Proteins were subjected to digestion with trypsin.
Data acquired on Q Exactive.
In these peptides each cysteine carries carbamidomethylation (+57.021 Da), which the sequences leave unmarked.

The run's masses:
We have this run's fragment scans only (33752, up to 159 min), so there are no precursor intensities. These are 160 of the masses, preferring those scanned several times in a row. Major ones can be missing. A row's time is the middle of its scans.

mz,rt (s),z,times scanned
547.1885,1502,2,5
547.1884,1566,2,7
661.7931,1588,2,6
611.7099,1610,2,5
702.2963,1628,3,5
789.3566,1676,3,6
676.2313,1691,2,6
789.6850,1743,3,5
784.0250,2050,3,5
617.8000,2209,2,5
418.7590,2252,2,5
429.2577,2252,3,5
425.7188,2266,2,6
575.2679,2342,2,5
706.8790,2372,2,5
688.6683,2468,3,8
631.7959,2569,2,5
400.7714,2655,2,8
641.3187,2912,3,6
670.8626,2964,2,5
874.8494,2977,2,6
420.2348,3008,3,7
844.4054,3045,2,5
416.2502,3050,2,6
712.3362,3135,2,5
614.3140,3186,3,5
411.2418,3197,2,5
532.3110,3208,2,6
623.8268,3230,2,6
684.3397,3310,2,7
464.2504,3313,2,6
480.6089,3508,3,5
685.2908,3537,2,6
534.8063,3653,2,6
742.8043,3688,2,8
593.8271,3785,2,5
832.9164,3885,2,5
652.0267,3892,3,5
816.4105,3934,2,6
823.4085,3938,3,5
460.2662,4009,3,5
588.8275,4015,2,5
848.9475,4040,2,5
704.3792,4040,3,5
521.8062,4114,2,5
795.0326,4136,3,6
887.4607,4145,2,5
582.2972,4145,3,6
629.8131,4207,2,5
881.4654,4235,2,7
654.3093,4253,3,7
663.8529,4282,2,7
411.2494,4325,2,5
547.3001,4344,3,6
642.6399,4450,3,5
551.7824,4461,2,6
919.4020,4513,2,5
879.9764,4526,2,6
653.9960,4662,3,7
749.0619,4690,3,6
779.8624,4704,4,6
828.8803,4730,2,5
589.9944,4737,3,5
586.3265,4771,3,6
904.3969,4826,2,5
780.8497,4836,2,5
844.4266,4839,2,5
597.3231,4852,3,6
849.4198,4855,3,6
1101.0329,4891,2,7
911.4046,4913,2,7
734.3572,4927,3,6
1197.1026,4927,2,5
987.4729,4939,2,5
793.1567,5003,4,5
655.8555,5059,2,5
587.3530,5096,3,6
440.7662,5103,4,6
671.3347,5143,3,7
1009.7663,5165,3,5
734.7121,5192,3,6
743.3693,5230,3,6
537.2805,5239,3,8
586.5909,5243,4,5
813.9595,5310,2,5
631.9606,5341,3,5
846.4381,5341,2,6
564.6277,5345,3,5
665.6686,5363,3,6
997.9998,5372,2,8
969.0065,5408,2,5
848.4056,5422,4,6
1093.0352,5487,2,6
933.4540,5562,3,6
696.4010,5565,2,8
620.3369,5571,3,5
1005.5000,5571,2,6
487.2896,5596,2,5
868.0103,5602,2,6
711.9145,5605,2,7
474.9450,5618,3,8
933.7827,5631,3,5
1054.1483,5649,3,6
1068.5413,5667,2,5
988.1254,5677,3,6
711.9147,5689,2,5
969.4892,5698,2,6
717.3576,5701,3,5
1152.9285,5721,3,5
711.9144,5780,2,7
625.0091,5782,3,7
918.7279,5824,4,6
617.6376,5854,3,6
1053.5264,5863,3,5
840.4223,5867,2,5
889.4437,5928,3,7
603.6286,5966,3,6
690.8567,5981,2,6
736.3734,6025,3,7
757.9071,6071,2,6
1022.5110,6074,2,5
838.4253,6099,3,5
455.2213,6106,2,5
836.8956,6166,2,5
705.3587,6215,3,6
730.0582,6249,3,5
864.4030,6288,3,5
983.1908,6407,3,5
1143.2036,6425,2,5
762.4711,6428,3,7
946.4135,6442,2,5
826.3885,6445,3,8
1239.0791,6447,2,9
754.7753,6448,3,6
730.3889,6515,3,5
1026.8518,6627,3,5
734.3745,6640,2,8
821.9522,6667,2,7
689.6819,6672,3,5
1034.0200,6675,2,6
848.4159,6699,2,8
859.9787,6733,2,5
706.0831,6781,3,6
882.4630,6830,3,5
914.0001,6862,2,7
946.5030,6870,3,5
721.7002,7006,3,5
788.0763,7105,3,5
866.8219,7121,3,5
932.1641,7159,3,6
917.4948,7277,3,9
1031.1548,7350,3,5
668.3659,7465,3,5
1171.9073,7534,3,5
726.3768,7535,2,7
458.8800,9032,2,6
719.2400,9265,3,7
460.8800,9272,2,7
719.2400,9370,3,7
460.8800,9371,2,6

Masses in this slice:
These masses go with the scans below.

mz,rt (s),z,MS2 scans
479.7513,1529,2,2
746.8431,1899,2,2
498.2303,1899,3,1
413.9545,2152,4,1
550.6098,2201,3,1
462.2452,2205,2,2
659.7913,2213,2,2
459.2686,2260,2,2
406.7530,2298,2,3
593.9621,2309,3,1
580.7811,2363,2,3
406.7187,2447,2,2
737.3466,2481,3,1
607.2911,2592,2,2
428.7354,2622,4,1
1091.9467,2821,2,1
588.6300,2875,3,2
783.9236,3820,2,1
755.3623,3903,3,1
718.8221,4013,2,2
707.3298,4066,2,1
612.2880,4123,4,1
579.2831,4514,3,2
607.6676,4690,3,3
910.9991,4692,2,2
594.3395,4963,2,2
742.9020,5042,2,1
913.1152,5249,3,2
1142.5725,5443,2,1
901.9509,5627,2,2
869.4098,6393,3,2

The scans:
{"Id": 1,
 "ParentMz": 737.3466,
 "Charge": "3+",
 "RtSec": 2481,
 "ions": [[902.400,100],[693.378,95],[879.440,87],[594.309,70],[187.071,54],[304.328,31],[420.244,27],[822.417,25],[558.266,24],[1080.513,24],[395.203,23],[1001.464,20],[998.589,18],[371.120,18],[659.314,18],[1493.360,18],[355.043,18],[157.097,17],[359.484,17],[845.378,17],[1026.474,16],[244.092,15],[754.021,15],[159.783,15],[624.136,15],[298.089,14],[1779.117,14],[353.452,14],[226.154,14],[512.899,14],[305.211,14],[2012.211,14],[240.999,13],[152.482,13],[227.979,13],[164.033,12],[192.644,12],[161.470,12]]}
Matched peaks:
ion	m/z
y4	420.244
y6 +SS	594.309
y7 +V	693.378
y8 +E	822.417
y9 +G	879.440
y11 +SN	1080.513
y20^2	1026.474
b4	395.203
b5 +Y	558.266
b6 +T	659.314
b8 +GE	845.378
b9 +G	902.400
b10 +V	1001.464
internal GV	157.097
internal GE	187.071
internal GEG	244.092
Leading candidate: ASVHYTGEGVESNGEVSSSSVK (99%)

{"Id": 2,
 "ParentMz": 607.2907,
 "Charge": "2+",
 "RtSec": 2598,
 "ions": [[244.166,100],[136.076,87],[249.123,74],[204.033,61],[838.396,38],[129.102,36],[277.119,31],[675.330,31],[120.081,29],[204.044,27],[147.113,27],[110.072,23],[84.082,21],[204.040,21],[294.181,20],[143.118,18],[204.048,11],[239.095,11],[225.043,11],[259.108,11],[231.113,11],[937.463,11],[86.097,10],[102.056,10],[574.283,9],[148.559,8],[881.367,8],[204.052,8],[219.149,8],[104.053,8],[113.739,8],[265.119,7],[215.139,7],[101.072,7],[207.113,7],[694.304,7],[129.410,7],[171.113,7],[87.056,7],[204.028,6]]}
Matched peaks:
ion	m/z
y1 +K	147.113
y2 +P	244.166
y5 +SQD	574.283
y6 +T	675.330
y7 +Y	838.396
y8 +V	937.463
b2 +EF	277.119
y1-18	129.102
b2-18	259.108
a1	102.056
a2	249.123
internal YT	265.119
imm. K-17	84.082
imm. Q	101.072
imm. F	120.081
imm. Y	136.076
Leading candidate: EFVYTSQDPK (99%)

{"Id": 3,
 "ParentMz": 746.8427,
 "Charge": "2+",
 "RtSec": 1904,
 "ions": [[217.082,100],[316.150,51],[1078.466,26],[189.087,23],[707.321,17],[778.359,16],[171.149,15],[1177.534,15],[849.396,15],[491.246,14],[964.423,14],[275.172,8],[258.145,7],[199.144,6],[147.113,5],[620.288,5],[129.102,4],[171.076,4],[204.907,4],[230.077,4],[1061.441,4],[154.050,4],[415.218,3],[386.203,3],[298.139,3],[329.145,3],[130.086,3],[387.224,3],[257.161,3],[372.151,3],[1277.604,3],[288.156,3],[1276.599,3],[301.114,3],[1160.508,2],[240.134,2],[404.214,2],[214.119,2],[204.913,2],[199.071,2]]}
Matched peaks:
ion	m/z
y1 +K	147.113
y2 +Q	275.172
y3 +E	404.214
y7	778.359
y8 +A	849.396
y9 +D	964.423
y10 +N	1078.466
y11 +V	1177.534
y12 +V	1276.599
b2 +SE	217.082
b3 +V	316.150
b4 +V	415.218
y1-18	129.102
y1-17	130.086
y2-18	257.161
y2-17	258.145
y3-18	386.203
y10-17	1061.441
y11-17	1160.508
b2-18	199.071
b3-18	298.139
a2	189.087
a3	288.156
a4	387.224
internal VV-28	171.149
internal VV	199.144
internal VN	214.119
internal ND	230.077
internal NDA	301.114
internal VND	329.145
y12 iso1	1277.604
Leading candidate: SEVVNDATSEGEQK (99%)

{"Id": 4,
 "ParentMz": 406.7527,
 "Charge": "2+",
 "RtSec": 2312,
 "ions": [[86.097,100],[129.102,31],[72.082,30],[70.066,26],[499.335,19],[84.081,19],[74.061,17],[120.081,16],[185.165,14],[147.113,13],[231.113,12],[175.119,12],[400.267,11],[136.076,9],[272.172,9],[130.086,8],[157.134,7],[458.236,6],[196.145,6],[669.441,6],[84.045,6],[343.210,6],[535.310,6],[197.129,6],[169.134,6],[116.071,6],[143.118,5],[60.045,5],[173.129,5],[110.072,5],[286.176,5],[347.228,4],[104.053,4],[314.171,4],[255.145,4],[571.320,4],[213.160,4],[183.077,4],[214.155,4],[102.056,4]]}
Matched peaks:
ion	m/z
y1 +R	175.119
y2 +P	272.172
y3 +K	400.267
y4 +V	499.335
y6 +GL	669.441
b3 +(+42.01)-TGL	314.171
y2-17	255.145
b2-18	183.077
a1	116.071
a3	286.176
internal LV-28	185.165
internal LV	213.160
imm. P	70.066
imm. V	72.082
imm. T	74.061
imm. K-17	84.081
imm. L/I	86.097
Leading candidate: (+42.01)-TGLVKPR (99%)

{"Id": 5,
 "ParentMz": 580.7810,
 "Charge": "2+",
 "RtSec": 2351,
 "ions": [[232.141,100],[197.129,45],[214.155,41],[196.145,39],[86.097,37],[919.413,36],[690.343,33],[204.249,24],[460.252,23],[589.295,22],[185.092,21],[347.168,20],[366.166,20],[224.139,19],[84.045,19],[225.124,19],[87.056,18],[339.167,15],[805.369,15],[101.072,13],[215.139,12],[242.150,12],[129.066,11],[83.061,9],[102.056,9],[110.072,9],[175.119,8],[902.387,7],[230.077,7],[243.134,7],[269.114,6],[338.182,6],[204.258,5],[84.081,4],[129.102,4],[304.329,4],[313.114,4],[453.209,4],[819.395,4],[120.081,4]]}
Matched peaks:
ion	m/z
y1 +R	175.119
y2 +G	232.141
y3 +D	347.168
y4 +L	460.252
y5 +E	589.295
y6 +T	690.343
y7 +D	805.369
y8 +N	919.413
b2 +QL	242.150
y8-17	902.387
b2-18	224.139
b2-17	225.124
b3-18	338.182
b3-17	339.167
b4-18	453.209
a1	101.072
a2	214.155
internal EL-28	215.139
internal ND	230.077
internal EL	243.134
imm. E-18	84.045
imm. L/I	86.097
imm. N	87.056
imm. E	102.056
Leading candidate: QLNDTELDGR (99%)

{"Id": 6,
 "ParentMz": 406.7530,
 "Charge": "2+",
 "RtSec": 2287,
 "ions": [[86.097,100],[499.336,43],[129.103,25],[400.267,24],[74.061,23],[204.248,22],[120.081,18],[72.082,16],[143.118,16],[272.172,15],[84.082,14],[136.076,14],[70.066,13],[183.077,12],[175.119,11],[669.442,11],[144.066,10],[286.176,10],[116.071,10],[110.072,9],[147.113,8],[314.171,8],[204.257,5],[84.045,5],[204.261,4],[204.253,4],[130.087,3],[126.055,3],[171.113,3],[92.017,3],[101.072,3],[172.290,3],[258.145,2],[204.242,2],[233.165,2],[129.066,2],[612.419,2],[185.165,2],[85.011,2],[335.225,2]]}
The same precursor as scan 4 and at about the same time. The peaks in common include scan 4's b3, y1, y2, y3, y4 and y6.
Matched peaks:
ion	m/z
y1 +R	175.119
y2 +P	272.172
y3 +K	400.267
y4 +V	499.336
y5 +L	612.419
y6 +G	669.442
y6^2	335.225
b1 +(+42.01)-T	144.066
b3 +GL	314.171
b2-18	183.077
a1	116.071
a3	286.176
internal GL-28	143.118
internal GL	171.113
imm. P	70.066
imm. V	72.082
imm. T	74.061
imm. K-17	84.082
imm. L/I	86.097
Leading candidate: (+42.01)-TGLVKPR (99%)

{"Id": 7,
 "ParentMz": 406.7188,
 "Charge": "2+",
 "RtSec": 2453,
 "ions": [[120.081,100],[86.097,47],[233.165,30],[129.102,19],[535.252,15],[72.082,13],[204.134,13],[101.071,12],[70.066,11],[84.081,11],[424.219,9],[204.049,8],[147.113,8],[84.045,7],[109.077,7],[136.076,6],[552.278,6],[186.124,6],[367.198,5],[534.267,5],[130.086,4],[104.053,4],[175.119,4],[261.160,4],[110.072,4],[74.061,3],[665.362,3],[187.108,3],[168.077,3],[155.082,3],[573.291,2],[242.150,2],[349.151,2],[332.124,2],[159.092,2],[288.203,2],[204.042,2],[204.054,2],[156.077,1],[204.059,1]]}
Matched peaks:
ion	m/z
y1 +K	147.113
y2 +G	204.134
y3 +Y	367.198
y4 +G	424.219
y5 +Q	552.278
y6 +L	665.362
b2 +FL	261.160
y1-18	129.102
y1-17	130.086
y2-18	186.124
y2-17	187.108
y5-17	535.252
a2	233.165
internal LQ	242.150
internal QGY	349.151
imm. Q-17	84.045
imm. K-17	84.081
imm. L/I	86.097
imm. Q	101.071
imm. F	120.081
imm. Y	136.076
Leading candidate: FLQGYGK (99%)

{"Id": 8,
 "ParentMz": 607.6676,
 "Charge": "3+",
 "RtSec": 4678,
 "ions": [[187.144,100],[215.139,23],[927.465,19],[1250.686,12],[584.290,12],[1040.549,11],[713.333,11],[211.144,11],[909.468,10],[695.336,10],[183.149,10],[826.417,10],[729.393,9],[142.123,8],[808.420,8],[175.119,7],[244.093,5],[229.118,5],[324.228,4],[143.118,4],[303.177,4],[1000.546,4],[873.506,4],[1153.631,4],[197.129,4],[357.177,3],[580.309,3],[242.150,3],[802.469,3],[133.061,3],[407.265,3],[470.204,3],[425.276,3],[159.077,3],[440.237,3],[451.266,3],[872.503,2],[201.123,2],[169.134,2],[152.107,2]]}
Matched peaks:
ion	m/z
y1 +R	175.119
y2 +Q	303.177
y3 +H	440.237
y5 +GS	584.290
y6 +E	713.333
y7 +L	826.417
y8 +T	927.465
y9 +L	1040.549
y10 +L	1153.631
y11 +P	1250.686
b2 +TI	215.139
b2-18	197.129
a2	187.144
internal PL-28	183.149
internal LD-28	201.123
internal PL	211.144
internal LD	229.118
internal DQ	244.093
internal PLL	324.228
internal LDQ	357.177
internal PLLT	425.276
Leading candidate: TILDQPLLTLEGSHQR (99%)

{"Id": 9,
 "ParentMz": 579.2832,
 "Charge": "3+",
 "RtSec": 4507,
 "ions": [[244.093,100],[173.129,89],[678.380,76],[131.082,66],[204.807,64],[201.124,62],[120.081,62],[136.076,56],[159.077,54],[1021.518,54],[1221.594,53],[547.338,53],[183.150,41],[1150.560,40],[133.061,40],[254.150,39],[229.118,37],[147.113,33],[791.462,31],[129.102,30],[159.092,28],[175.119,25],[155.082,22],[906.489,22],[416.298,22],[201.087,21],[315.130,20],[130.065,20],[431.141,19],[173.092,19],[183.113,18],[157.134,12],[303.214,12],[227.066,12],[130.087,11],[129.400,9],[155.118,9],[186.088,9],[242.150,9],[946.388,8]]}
Matched peaks:
ion	m/z
y1 +K	147.113
y2 +R	303.214
y3 +L	416.298
y4 +M	547.338
y5 +M	678.380
y6 +I	791.462
y7 +D	906.489
y8 +D	1021.518
y9 +E	1150.560
y10 +A	1221.594
b2 +AS	159.077
y1-18	129.102
y1-17	130.087
b3-18	254.150
a2	131.082
internal AE-28	173.092
internal SL-28	173.129
internal SL-18	183.113
internal AE	201.087
internal SL	201.124
internal LD	229.118
internal DQ	244.093
internal DQA	315.130
internal AEDD	431.141
Leading candidate: ASLDQAEDDIMMLRK (99%)

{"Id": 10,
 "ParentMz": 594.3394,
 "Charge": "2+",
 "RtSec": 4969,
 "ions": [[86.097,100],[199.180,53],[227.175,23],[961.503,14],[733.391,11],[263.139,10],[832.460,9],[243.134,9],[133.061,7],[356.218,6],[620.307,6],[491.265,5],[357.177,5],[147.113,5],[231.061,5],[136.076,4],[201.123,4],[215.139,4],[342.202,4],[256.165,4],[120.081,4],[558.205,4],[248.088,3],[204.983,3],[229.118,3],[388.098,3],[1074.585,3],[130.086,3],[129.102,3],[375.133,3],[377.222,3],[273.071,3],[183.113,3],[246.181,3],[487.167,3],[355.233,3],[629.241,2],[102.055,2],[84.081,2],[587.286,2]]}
Matched peaks:
ion	m/z
y1 +K	147.113
y2 +V	246.181
y3 +M	377.222
y4 +N	491.265
y5 +E	620.307
y6 +I	733.391
y7 +V	832.460
y8 +E	961.503
y9 +L	1074.585
b2 +IL	227.175
b3 +E	356.218
y1-18	129.102
y1-17	130.086
a2	199.180
internal EV-28	201.123
internal LE-28	215.139
internal EV	229.118
internal LE	243.134
internal LEV	342.202
internal IEN	357.177
internal ENM	375.133
imm. K-17	84.081
imm. L/I	86.097
imm. E	102.055
Leading candidate: ILEVIENMVK (99%)

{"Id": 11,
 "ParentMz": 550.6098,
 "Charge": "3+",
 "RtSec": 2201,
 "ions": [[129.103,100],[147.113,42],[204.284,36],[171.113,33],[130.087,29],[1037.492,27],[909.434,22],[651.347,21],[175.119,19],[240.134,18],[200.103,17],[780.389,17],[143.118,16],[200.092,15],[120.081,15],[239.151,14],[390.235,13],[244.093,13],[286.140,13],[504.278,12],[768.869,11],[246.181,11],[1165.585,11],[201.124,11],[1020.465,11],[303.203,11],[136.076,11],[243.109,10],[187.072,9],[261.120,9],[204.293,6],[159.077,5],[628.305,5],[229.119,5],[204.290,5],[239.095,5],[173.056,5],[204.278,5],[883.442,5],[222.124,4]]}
Matched peaks:
ion	m/z
y1 +K	147.113
y2 +V	246.181
y3 +G	303.203
y4 +S	390.235
y5 +N	504.278
y6 +F	651.347
y7 +E	780.389
y8 +E	909.434
y9 +Q	1037.492
y10 +K	1165.585
y14^2	768.869
b2 +LG	171.113
b3 +D	286.140
y1-18	129.103
y1-17	130.087
y9-17	1020.465
a2	143.118
internal DA-28	159.077
internal GD	173.056
internal DA	187.072
internal AQ	200.103
internal GDA	244.093
imm. F	120.081
Leading candidate: LGDAQKQEEFNSGVK (99%)

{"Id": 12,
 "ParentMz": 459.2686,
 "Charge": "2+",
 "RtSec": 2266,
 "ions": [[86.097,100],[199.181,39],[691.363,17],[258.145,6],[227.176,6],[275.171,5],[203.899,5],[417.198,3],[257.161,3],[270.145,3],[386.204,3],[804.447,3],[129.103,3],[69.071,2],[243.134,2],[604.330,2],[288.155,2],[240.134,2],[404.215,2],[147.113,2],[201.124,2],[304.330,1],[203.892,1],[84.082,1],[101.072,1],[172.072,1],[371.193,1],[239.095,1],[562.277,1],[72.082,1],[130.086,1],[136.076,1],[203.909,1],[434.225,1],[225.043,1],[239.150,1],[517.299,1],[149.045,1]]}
Matched peaks:
ion	m/z
y1 +K	147.113
y2 +Q	275.171
y3 +E	404.215
y4 +L	517.299
y5 +S	604.330
y6 +S	691.363
y7 +I	804.447
b2 +II	227.176
y1-18	129.103
y1-17	130.086
y2-18	257.161
y2-17	258.145
y3-18	386.204
a2	199.181
internal IS	201.124
internal LE	243.134
internal ISS-18	270.145
internal ISS	288.155
internal LEQ	371.193
internal SSLE	417.198
imm. K-17	84.082
imm. L/I	86.097
imm. Q	101.072
Leading candidate: IISSLEQK (99%)

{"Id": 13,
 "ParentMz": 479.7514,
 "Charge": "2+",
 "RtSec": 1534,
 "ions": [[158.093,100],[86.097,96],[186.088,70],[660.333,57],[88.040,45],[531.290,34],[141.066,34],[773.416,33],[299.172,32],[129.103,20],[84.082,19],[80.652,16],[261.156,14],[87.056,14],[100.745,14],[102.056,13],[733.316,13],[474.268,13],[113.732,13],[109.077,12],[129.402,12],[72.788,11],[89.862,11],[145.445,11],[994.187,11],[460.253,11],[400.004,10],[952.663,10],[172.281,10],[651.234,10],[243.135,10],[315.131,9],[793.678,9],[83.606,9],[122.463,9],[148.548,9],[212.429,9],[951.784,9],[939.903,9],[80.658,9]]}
Matched peaks:
ion	m/z
y2 +NK	261.156
y4 +AQ	460.253
y5 +A	531.290
y6 +E	660.333
y7 +L	773.416
b2 +NA	186.088
b3 +L	299.172
y1-18	129.103
a1	87.056
a2	158.093
internal LE	243.135
imm. K-17	84.082
imm. L/I	86.097
imm. E	102.056
Leading candidate: NALEAAQNK (85%)

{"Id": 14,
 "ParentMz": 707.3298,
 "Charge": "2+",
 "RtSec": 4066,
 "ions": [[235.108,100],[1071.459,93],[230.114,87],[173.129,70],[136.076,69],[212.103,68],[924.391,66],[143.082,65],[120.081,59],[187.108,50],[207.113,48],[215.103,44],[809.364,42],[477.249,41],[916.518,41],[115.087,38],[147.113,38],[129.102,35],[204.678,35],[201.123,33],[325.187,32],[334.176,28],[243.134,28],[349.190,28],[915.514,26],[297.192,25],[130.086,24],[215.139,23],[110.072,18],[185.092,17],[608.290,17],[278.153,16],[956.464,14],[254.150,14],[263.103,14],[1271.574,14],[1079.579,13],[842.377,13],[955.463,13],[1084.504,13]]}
Matched peaks:
ion	m/z
y1 +K	147.113
y2 +M	278.153
y3 +A	349.190
y5 +GA	477.249
y6 +M	608.290
y8 +SN	809.364
y9 +D	924.391
y10 +F	1071.459
y12 +SL	1271.574
b2 +AA	143.082
b3 +S	230.114
y1-18	129.102
y1-17	130.086
b3-18	212.103
b4-18	325.187
a2	115.087
internal SL-28	173.129
internal SL	201.123
internal FD-28	235.108
internal FD	263.103
imm. F	120.081
Leading candidate: AASLFDSNMGAAMK (99%)

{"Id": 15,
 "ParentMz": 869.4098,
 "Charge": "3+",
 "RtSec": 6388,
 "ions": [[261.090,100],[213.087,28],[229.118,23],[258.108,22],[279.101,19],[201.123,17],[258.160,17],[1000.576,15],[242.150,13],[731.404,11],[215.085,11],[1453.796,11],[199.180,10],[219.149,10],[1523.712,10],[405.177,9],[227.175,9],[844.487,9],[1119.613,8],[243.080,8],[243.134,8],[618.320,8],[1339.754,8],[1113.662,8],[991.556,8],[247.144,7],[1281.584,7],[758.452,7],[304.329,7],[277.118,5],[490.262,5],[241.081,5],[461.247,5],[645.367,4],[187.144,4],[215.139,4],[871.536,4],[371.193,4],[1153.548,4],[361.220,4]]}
Matched peaks:
ion	m/z
y2 +EM	279.101
b11	1281.584
b13 +LE	1523.712
y2-18	261.090
internal LQE	371.193
internal QEF	405.177
Leading candidate: IKVEHCNAEAELESTLQEFVEM (60%)

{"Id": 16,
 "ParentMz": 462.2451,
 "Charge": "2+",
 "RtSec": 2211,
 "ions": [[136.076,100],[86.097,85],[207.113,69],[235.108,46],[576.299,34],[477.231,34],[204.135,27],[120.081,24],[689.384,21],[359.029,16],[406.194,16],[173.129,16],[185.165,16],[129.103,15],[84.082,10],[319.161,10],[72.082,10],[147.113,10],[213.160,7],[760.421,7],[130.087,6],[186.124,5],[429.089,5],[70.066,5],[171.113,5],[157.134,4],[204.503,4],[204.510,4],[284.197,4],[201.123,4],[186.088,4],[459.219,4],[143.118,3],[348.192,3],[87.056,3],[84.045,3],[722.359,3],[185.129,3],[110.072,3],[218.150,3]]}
Matched peaks:
ion	m/z
y1 +K	147.113
y2 +G	204.135
y3 +D	319.161
y4 +S	406.194
y5 +A	477.231
y6 +V	576.299
y7 +I	689.384
y8 +A	760.421
b2 +YA	235.108
b3 +I	348.192
y1-18	129.103
y1-17	130.087
y2-18	186.124
y5-18	459.219
a2	207.113
internal VA-28	143.118
internal AI-28	157.134
internal VA	171.113
internal AI	185.129
internal IV-28	185.165
internal IV	213.160
internal AIV	284.197
imm. V	72.082
imm. K-17	84.082
imm. L/I	86.097
imm. Y	136.076
Leading candidate: YAIVASDGK (99%)

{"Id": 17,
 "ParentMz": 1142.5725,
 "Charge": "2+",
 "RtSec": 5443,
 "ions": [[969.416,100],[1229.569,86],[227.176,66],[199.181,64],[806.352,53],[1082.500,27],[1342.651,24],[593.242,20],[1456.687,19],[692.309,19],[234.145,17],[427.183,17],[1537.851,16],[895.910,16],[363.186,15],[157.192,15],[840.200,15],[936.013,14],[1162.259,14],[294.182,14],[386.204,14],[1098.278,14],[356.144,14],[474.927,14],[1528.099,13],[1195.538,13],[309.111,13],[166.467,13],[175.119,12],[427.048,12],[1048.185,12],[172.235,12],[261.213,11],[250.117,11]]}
Matched peaks:
ion	m/z
y2 +SK	234.145
y3 +E	363.186
y5 +DD	593.242
y6 +V	692.309
y7 +N	806.352
y8 +Y	969.416
y9 +I	1082.500
y10 +F	1229.569
y11 +I	1342.651
y12 +N	1456.687
b2 +LL	227.176
a2	199.181
Leading candidate: LLASGGLDTNIFIYNVDDESK (99%)

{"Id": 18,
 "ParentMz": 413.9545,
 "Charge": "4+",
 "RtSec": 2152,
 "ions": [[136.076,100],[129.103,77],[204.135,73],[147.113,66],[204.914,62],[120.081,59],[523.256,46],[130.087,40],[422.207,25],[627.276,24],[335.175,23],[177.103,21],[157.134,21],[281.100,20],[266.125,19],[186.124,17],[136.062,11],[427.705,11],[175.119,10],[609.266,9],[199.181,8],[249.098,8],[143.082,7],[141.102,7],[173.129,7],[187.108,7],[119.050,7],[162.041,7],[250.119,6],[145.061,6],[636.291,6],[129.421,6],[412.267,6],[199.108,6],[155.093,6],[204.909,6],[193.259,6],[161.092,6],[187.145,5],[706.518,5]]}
Matched peaks:
ion	m/z
y1 +K	147.113
y2 +G	204.135
y3 +M	335.175
y4 +S	422.207
y5 +T	523.256
b2 +HQ	266.125
b5 +HSH	627.276
b7^2 +IN	427.705
y1-18	129.103
y1-17	130.087
y2-18	186.124
y2-17	187.108
b2-17	249.098
b5-18	609.266
imm. Y	136.076
Leading candidate: HQHSHINYITSMGK (99%)

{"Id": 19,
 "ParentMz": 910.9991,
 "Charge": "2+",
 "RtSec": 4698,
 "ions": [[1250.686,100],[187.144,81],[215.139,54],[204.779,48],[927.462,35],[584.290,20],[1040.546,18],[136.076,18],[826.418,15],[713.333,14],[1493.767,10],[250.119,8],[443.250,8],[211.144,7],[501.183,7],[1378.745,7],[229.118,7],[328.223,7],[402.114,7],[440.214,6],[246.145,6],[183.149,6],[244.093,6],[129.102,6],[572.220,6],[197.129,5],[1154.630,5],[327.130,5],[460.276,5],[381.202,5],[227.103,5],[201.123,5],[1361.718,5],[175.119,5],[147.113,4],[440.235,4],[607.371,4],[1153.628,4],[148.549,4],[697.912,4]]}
Same neutral mass as scan 8, in a different charge state and at about the same time. Shared peaks include that scan's y3, y5, y6, y7, y8, y9, y10 and y11.
Matched peaks:
ion	m/z
y1 +R	175.119
y3 +HQ	440.235
y5 +GS	584.290
y6 +E	713.333
y7 +L	826.418
y8 +T	927.462
y9 +L	1040.546
y10 +L	1153.628
y11 +P	1250.686
y12 +Q	1378.745
y13 +D	1493.767
b2 +TI	215.139
b3 +L	328.223
b4 +D	443.250
y12-17	1361.718
b2-18	197.129
a2	187.144
internal PL-28	183.149
internal LD-28	201.123
internal PL	211.144
internal LD	229.118
internal DQ	244.093
y10 iso1	1154.630
Leading candidate: TILDQPLLTLEGSHQR (99%)

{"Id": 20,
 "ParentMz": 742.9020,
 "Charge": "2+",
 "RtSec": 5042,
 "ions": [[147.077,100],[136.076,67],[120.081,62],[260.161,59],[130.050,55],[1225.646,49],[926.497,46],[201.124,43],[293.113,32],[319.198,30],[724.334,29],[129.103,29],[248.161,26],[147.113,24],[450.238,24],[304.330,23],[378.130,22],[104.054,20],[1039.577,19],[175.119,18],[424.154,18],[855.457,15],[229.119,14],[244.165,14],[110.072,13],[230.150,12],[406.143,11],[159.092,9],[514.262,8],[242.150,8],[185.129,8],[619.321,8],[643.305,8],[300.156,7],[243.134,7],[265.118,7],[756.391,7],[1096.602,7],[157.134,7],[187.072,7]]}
Matched peaks:
ion	m/z
y1 +Q	147.077
y2 +L	260.161
b4	514.262
b5 +E	643.305
b6 +I	756.391
b7 +V	855.457
b8 +A	926.497
b9 +L	1039.577
b10 +G	1096.602
b11 +E	1225.646
y1-17	130.050
y2-18	242.150
y2-17	243.134
internal LGE	300.156
Leading candidate: RLEDEIVALGELQ (99%)

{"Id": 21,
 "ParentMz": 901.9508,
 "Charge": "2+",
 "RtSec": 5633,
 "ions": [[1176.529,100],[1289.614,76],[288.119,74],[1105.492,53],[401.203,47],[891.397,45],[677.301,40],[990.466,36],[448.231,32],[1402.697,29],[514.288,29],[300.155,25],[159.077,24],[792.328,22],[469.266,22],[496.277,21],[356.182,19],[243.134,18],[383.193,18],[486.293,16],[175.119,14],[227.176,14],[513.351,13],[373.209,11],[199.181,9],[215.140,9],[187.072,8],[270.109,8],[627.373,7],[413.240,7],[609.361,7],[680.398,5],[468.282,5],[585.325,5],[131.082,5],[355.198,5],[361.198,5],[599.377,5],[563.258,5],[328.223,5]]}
Matched peaks:
ion	m/z
y1 +R	175.119
y2 +W	361.198
y3 +S	448.231
y4 +D	563.258
y5 +N	677.301
y6 +D	792.328
y7 +V	891.397
y8 +V	990.466
y9 +D	1105.492
y10 +A	1176.529
y11 +L	1289.614
y12 +L	1402.697
b2 +TG	159.077
b3 +E	288.119
b4 +L	401.203
b5 +L	514.288
b6 +L	627.373
b3-18	270.109
b4-18	383.193
b5-18	496.277
b6-18	609.361
b7-18	680.398
a2	131.082
a4	373.209
a5	486.293
a6	599.377
internal GE	187.072
internal LL-28	199.181
internal EL-28	215.140
internal LL	227.176
internal EL	243.134
internal GEL	300.155
internal GELL	413.240
Leading candidate: TGELLLADVVDNDSWR (99%)

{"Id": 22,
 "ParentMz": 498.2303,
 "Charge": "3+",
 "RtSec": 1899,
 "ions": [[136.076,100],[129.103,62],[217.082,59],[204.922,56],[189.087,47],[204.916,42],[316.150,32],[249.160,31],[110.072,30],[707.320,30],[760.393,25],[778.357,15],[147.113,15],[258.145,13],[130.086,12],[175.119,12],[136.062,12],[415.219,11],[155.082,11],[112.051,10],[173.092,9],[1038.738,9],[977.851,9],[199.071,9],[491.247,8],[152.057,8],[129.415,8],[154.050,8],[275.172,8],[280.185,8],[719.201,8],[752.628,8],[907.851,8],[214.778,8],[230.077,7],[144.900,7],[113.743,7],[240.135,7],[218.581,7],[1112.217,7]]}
Same neutral mass as scan 3, in a different charge state and at about the same time. The peaks in common include that scan's b2, b3, b4, y1, y2 and y7.
Matched peaks:
ion	m/z
y1 +K	147.113
y2 +Q	275.172
y7	778.357
b2 +SE	217.082
b3 +V	316.150
b4 +V	415.219
y1-18	129.103
y1-17	130.086
y2-17	258.145
b2-18	199.071
a2	189.087
Leading candidate: SEVVNDATSEGEQK (90%)

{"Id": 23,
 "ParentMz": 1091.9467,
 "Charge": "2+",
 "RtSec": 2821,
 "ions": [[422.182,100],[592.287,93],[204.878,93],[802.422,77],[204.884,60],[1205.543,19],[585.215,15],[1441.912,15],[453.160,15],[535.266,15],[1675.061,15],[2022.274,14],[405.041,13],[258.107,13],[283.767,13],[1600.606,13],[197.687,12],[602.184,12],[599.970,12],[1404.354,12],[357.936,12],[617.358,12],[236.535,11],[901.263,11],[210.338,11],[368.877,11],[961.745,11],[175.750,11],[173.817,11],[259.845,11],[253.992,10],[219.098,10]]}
Matched peaks:
ion	m/z
y3 +SCR	422.182
y4 +I	535.266
y5 +G	592.287
y7 +PI	802.422
y10 +ENC	1205.543
b2 +QE	258.107
b5-18	585.215
Leading candidate: QETEDCNTENCPIGISCR (90%)

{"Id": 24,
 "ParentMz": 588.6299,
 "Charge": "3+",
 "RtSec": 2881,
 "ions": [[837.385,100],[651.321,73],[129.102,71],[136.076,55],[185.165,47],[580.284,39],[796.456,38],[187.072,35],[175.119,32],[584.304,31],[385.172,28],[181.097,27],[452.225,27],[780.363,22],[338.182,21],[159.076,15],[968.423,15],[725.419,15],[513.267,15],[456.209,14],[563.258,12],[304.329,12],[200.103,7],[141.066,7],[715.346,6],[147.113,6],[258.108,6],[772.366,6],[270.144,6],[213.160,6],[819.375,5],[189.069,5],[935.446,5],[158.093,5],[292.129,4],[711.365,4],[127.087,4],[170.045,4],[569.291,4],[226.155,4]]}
Matched peaks:
ion	m/z
y1 +R	175.119
y2 +Y	338.182
y3 +N	452.225
y4 +Q	580.284
y5 +A	651.321
y6 +E	780.363
y7 +G	837.385
y8 +M	968.423
b2 +LV	213.160
b7	725.419
b8 +A	796.456
y1-17	158.093
y4-17	563.258
y7-18	819.375
a2	185.165
internal AD-28	159.076
internal AD	187.072
internal MG	189.069
internal AQ	200.103
internal KP	226.155
internal ADA	258.108
internal PTA	270.144
internal PTAD	385.172
internal PTADA	456.209
imm. Y	136.076
Leading candidate: LVKPTADAMGEAQNYR (99%)

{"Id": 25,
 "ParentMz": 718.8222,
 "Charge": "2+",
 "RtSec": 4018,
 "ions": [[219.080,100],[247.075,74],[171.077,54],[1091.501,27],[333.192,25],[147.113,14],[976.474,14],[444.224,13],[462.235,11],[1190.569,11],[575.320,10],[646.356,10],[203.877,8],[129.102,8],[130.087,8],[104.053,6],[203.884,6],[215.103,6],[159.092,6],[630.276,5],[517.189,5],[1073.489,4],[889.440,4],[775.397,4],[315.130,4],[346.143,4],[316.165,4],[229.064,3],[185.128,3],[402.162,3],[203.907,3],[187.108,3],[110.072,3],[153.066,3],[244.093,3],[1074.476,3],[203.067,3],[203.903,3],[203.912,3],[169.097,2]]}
Matched peaks:
ion	m/z
y1 +K	147.113
y2 +W	333.192
y3 +E	462.235
y4 +L	575.320
y5 +A	646.356
y6 +E	775.397
y7 +N	889.440
y8 +S	976.474
y9 +D	1091.501
y10 +V	1190.569
b2 +DM	247.075
b3 +V	346.143
y1-18	129.102
y1-17	130.087
y2-17	316.165
y3-18	444.224
y9-18	1073.489
y9-17	1074.476
b2-18	229.064
a2	219.080
internal AL	185.128
internal VD-28	187.108
internal DS	203.067
internal VD	215.103
internal NE	244.093
internal NEA	315.130
internal SNEA	402.162
imm. M	104.053
imm. W	159.092
Leading candidate: DMVDSNEALEWK (99%)

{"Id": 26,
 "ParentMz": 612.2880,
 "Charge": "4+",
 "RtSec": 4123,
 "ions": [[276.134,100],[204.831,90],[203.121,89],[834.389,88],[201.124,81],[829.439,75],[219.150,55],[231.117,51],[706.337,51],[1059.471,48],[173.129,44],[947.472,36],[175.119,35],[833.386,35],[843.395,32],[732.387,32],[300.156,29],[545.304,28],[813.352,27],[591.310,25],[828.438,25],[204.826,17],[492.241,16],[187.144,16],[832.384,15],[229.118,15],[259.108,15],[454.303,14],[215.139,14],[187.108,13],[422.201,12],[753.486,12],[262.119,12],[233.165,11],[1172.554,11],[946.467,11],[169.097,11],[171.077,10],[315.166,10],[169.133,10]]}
Matched peaks:
ion	m/z
y1 +R	175.119
y4 +ETS	492.241
y5 +V	591.310
y6 +D	706.337
y7 +H	843.395
y7^2	422.201
y9 +SE	1059.471
y10 +L	1172.554
b7	813.352
a2	219.150
internal NSL	315.166
Leading candidate: VFDNHEAFNSLLSEHDVETSR (90%)

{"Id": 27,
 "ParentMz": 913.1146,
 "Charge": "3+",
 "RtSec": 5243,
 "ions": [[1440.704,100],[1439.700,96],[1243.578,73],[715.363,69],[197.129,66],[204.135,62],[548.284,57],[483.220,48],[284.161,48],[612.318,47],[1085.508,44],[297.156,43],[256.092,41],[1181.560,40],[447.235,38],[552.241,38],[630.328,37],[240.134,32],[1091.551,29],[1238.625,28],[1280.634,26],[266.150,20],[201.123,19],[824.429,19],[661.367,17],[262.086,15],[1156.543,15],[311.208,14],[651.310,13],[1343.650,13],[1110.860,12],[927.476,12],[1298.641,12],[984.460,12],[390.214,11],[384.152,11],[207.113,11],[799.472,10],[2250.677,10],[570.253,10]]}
Matched peaks: no assignments
Leading candidate: not identified

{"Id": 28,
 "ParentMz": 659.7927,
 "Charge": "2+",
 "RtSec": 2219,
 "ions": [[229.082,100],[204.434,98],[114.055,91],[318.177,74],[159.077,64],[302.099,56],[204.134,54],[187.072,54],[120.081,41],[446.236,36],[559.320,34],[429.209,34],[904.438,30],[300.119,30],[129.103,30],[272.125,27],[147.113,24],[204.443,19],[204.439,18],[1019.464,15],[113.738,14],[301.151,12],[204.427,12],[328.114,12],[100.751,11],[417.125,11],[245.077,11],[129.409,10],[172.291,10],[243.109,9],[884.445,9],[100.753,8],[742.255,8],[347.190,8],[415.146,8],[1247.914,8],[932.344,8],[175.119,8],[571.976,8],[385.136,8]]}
Matched peaks:
ion	m/z
y1 +K	147.113
y2 +G	204.134
y3 +N	318.177
y4 +Q	446.236
y5 +L	559.320
y8 +DET	904.438
y9 +D	1019.464
b1 +(+42.01)-A	114.055
b2 +D	229.082
b3 +A	300.119
b4 +D	415.146
y1-18	129.103
y3-17	301.151
y4-17	429.209
b7-18	742.255
a3	272.125
internal DA-28	159.077
internal DA	187.072
internal QN	243.109
internal DE	245.077
internal DAD	302.099
internal DADD	417.125
Leading candidate: (+42.01)-ADADDETLQNGK (99%)

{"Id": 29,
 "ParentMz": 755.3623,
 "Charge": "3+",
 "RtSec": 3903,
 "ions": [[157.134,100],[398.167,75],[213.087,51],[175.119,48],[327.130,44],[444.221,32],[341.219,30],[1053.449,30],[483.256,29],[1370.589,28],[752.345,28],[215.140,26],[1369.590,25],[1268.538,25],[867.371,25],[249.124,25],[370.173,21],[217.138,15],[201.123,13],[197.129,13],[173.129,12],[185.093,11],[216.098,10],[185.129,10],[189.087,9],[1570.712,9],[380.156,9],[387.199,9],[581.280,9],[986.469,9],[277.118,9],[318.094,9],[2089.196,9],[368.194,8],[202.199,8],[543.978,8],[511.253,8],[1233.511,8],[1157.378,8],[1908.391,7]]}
Matched peaks:
ion	m/z
y1 +R	175.119
y3 +PD	387.199
y4 +G	444.221
y5 +H	581.280
y7 +GN	752.345
y8 +D	867.371
y9 +W	1053.449
y11 +SQ	1268.538
y12 +T	1369.590
b2 +AI	185.129
b5 +PDN	511.253
y3-17	370.173
a2	157.134
a5	483.256
internal TV-28	173.129
internal PD-28	185.093
internal TS	189.087
internal IT-18	197.129
internal TV	201.123
internal PD	213.087
internal IT	215.140
internal SQ	216.098
internal PDN	327.130
internal PDNA	398.167
y12 iso1	1370.589
Leading candidate: AIPDNAITVTSQWDGNHGPDR (99%)

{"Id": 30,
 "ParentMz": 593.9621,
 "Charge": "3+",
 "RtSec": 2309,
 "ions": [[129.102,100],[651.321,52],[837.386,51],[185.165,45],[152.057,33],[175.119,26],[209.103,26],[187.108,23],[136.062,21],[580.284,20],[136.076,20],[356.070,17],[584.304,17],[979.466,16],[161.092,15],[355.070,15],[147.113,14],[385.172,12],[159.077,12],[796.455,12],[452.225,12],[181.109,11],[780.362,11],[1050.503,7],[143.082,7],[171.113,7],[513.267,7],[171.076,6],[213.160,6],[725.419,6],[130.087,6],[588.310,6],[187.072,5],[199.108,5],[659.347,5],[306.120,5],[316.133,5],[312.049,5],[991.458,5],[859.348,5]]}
Against scan 24, this peptide measures about 16.00 Da heavier. Shared peaks include that scan's b7, b8, y1, y3, y4, y5, y6 and y7.
Matched peaks:
ion	m/z
y1 +R	175.119
y3 +NY	452.225
y4 +Q	580.284
y5 +A	651.321
y6 +E	780.362
y7 +G	837.386
b2 +LV	213.160
b7	725.419
b8 +A	796.455
y9-64	991.458
a2	185.165
internal PTAD	385.172
imm. Y	136.076
Leading candidate: LVKPTADAM(+15.99)GEAQNYR (99%)

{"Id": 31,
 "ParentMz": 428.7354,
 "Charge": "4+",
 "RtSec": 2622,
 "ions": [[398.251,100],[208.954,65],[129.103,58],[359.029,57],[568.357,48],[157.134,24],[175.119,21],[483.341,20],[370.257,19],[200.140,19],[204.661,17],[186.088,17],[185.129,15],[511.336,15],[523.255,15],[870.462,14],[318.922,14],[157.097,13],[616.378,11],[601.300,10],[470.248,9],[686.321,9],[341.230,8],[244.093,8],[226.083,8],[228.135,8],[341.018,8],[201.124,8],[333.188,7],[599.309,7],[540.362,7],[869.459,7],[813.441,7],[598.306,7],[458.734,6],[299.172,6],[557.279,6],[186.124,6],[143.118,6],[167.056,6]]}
Matched peaks:
ion	m/z
y1 +R	175.119
y7^2	458.734
y8^2 +E	523.255
y10^2 +GV	601.300
b3 +RLA	341.230
b4 +G	398.251
b5 +I	511.336
b6 +G	568.357
y4-17	557.279
y5-17	686.321
a4	370.257
a5	483.341
a6	540.362
internal GIG	228.135
Leading candidate: RLAGIGVENVEENRR (99%)
Probable second peptide in the scan: IANLGTLQHASR/3 at m/z 427.57, with b2 185.129, b3 299.172, y3 333.188, y4 470.248, y5 598.306, y8 869.459

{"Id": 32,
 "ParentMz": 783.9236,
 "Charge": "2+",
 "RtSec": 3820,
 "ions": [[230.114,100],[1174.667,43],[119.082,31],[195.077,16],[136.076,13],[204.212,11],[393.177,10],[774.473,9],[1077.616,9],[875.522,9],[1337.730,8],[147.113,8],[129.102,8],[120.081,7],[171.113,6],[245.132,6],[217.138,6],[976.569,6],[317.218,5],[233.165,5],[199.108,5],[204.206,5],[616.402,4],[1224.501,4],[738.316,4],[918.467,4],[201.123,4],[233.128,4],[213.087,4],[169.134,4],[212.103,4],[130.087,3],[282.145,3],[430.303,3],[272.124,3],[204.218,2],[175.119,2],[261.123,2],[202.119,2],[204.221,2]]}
Matched peaks:
ion	m/z
y1 +K	147.113
y3 +GL	317.218
y4 +L	430.303
y6 +SV	616.402
y8 +GT	774.473
y9 +T	875.522
y10 +T	976.569
y11 +T	1077.616
y12 +P	1174.667
y13 +Y	1337.730
b2 +TQ	230.114
b3 +Y	393.177
y1-18	129.102
y1-17	130.087
b2-18	212.103
b2-17	213.087
a2	202.119
internal LG	171.113
internal PT	199.108
internal YP-28	233.128
internal YP	261.123
imm. Y	136.076
Leading candidate: TQYPTTTGTSVLGLK (99%)

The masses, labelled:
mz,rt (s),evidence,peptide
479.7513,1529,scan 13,NALEAAQNK
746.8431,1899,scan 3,SEVVNDATSEGEQK
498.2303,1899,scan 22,SEVVNDATSEGEQK
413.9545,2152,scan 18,HQHSHINYITSMGK
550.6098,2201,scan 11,LGDAQKQEEFNSGVK
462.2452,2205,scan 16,YAIVASDGK
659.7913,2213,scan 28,(+42.01)-ADADDETLQNGK
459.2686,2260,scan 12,IISSLEQK
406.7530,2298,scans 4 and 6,(+42.01)-TGLVKPR
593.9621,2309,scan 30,LVKPTADAM(+15.99)GEAQNYR
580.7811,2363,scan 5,QLNDTELDGR
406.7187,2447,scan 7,FLQGYGK
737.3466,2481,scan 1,ASVHYTGEGVESNGEVSSSSVK
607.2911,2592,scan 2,EFVYTSQDPK
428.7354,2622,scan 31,RLAGIGVENVEENRR
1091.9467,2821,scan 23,QETEDCNTENCPIGISCR
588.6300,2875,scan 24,LVKPTADAMGEAQNYR
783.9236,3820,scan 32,TQYPTTTGTSVLGLK
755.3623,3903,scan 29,AIPDNAITVTSQWDGNHGPDR
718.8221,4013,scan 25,DMVDSNEALEWK
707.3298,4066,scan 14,AASLFDSNMGAAMK
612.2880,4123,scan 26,VFDNHEAFNSLLSEHDVETSR
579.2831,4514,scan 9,ASLDQAEDDIMMLRK
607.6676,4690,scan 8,TILDQPLLTLEGSHQR
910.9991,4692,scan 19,TILDQPLLTLEGSHQR
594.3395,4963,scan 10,ILEVIENMVK
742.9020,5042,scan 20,RLEDEIVALGELQ
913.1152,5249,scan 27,unlabelled
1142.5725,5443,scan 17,LLASGGLDTNIFIYNVDDESK
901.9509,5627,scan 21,TGELLLADVVDNDSWR
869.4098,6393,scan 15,IKVEHCNAEAELESTLQEFVEM (uncertain)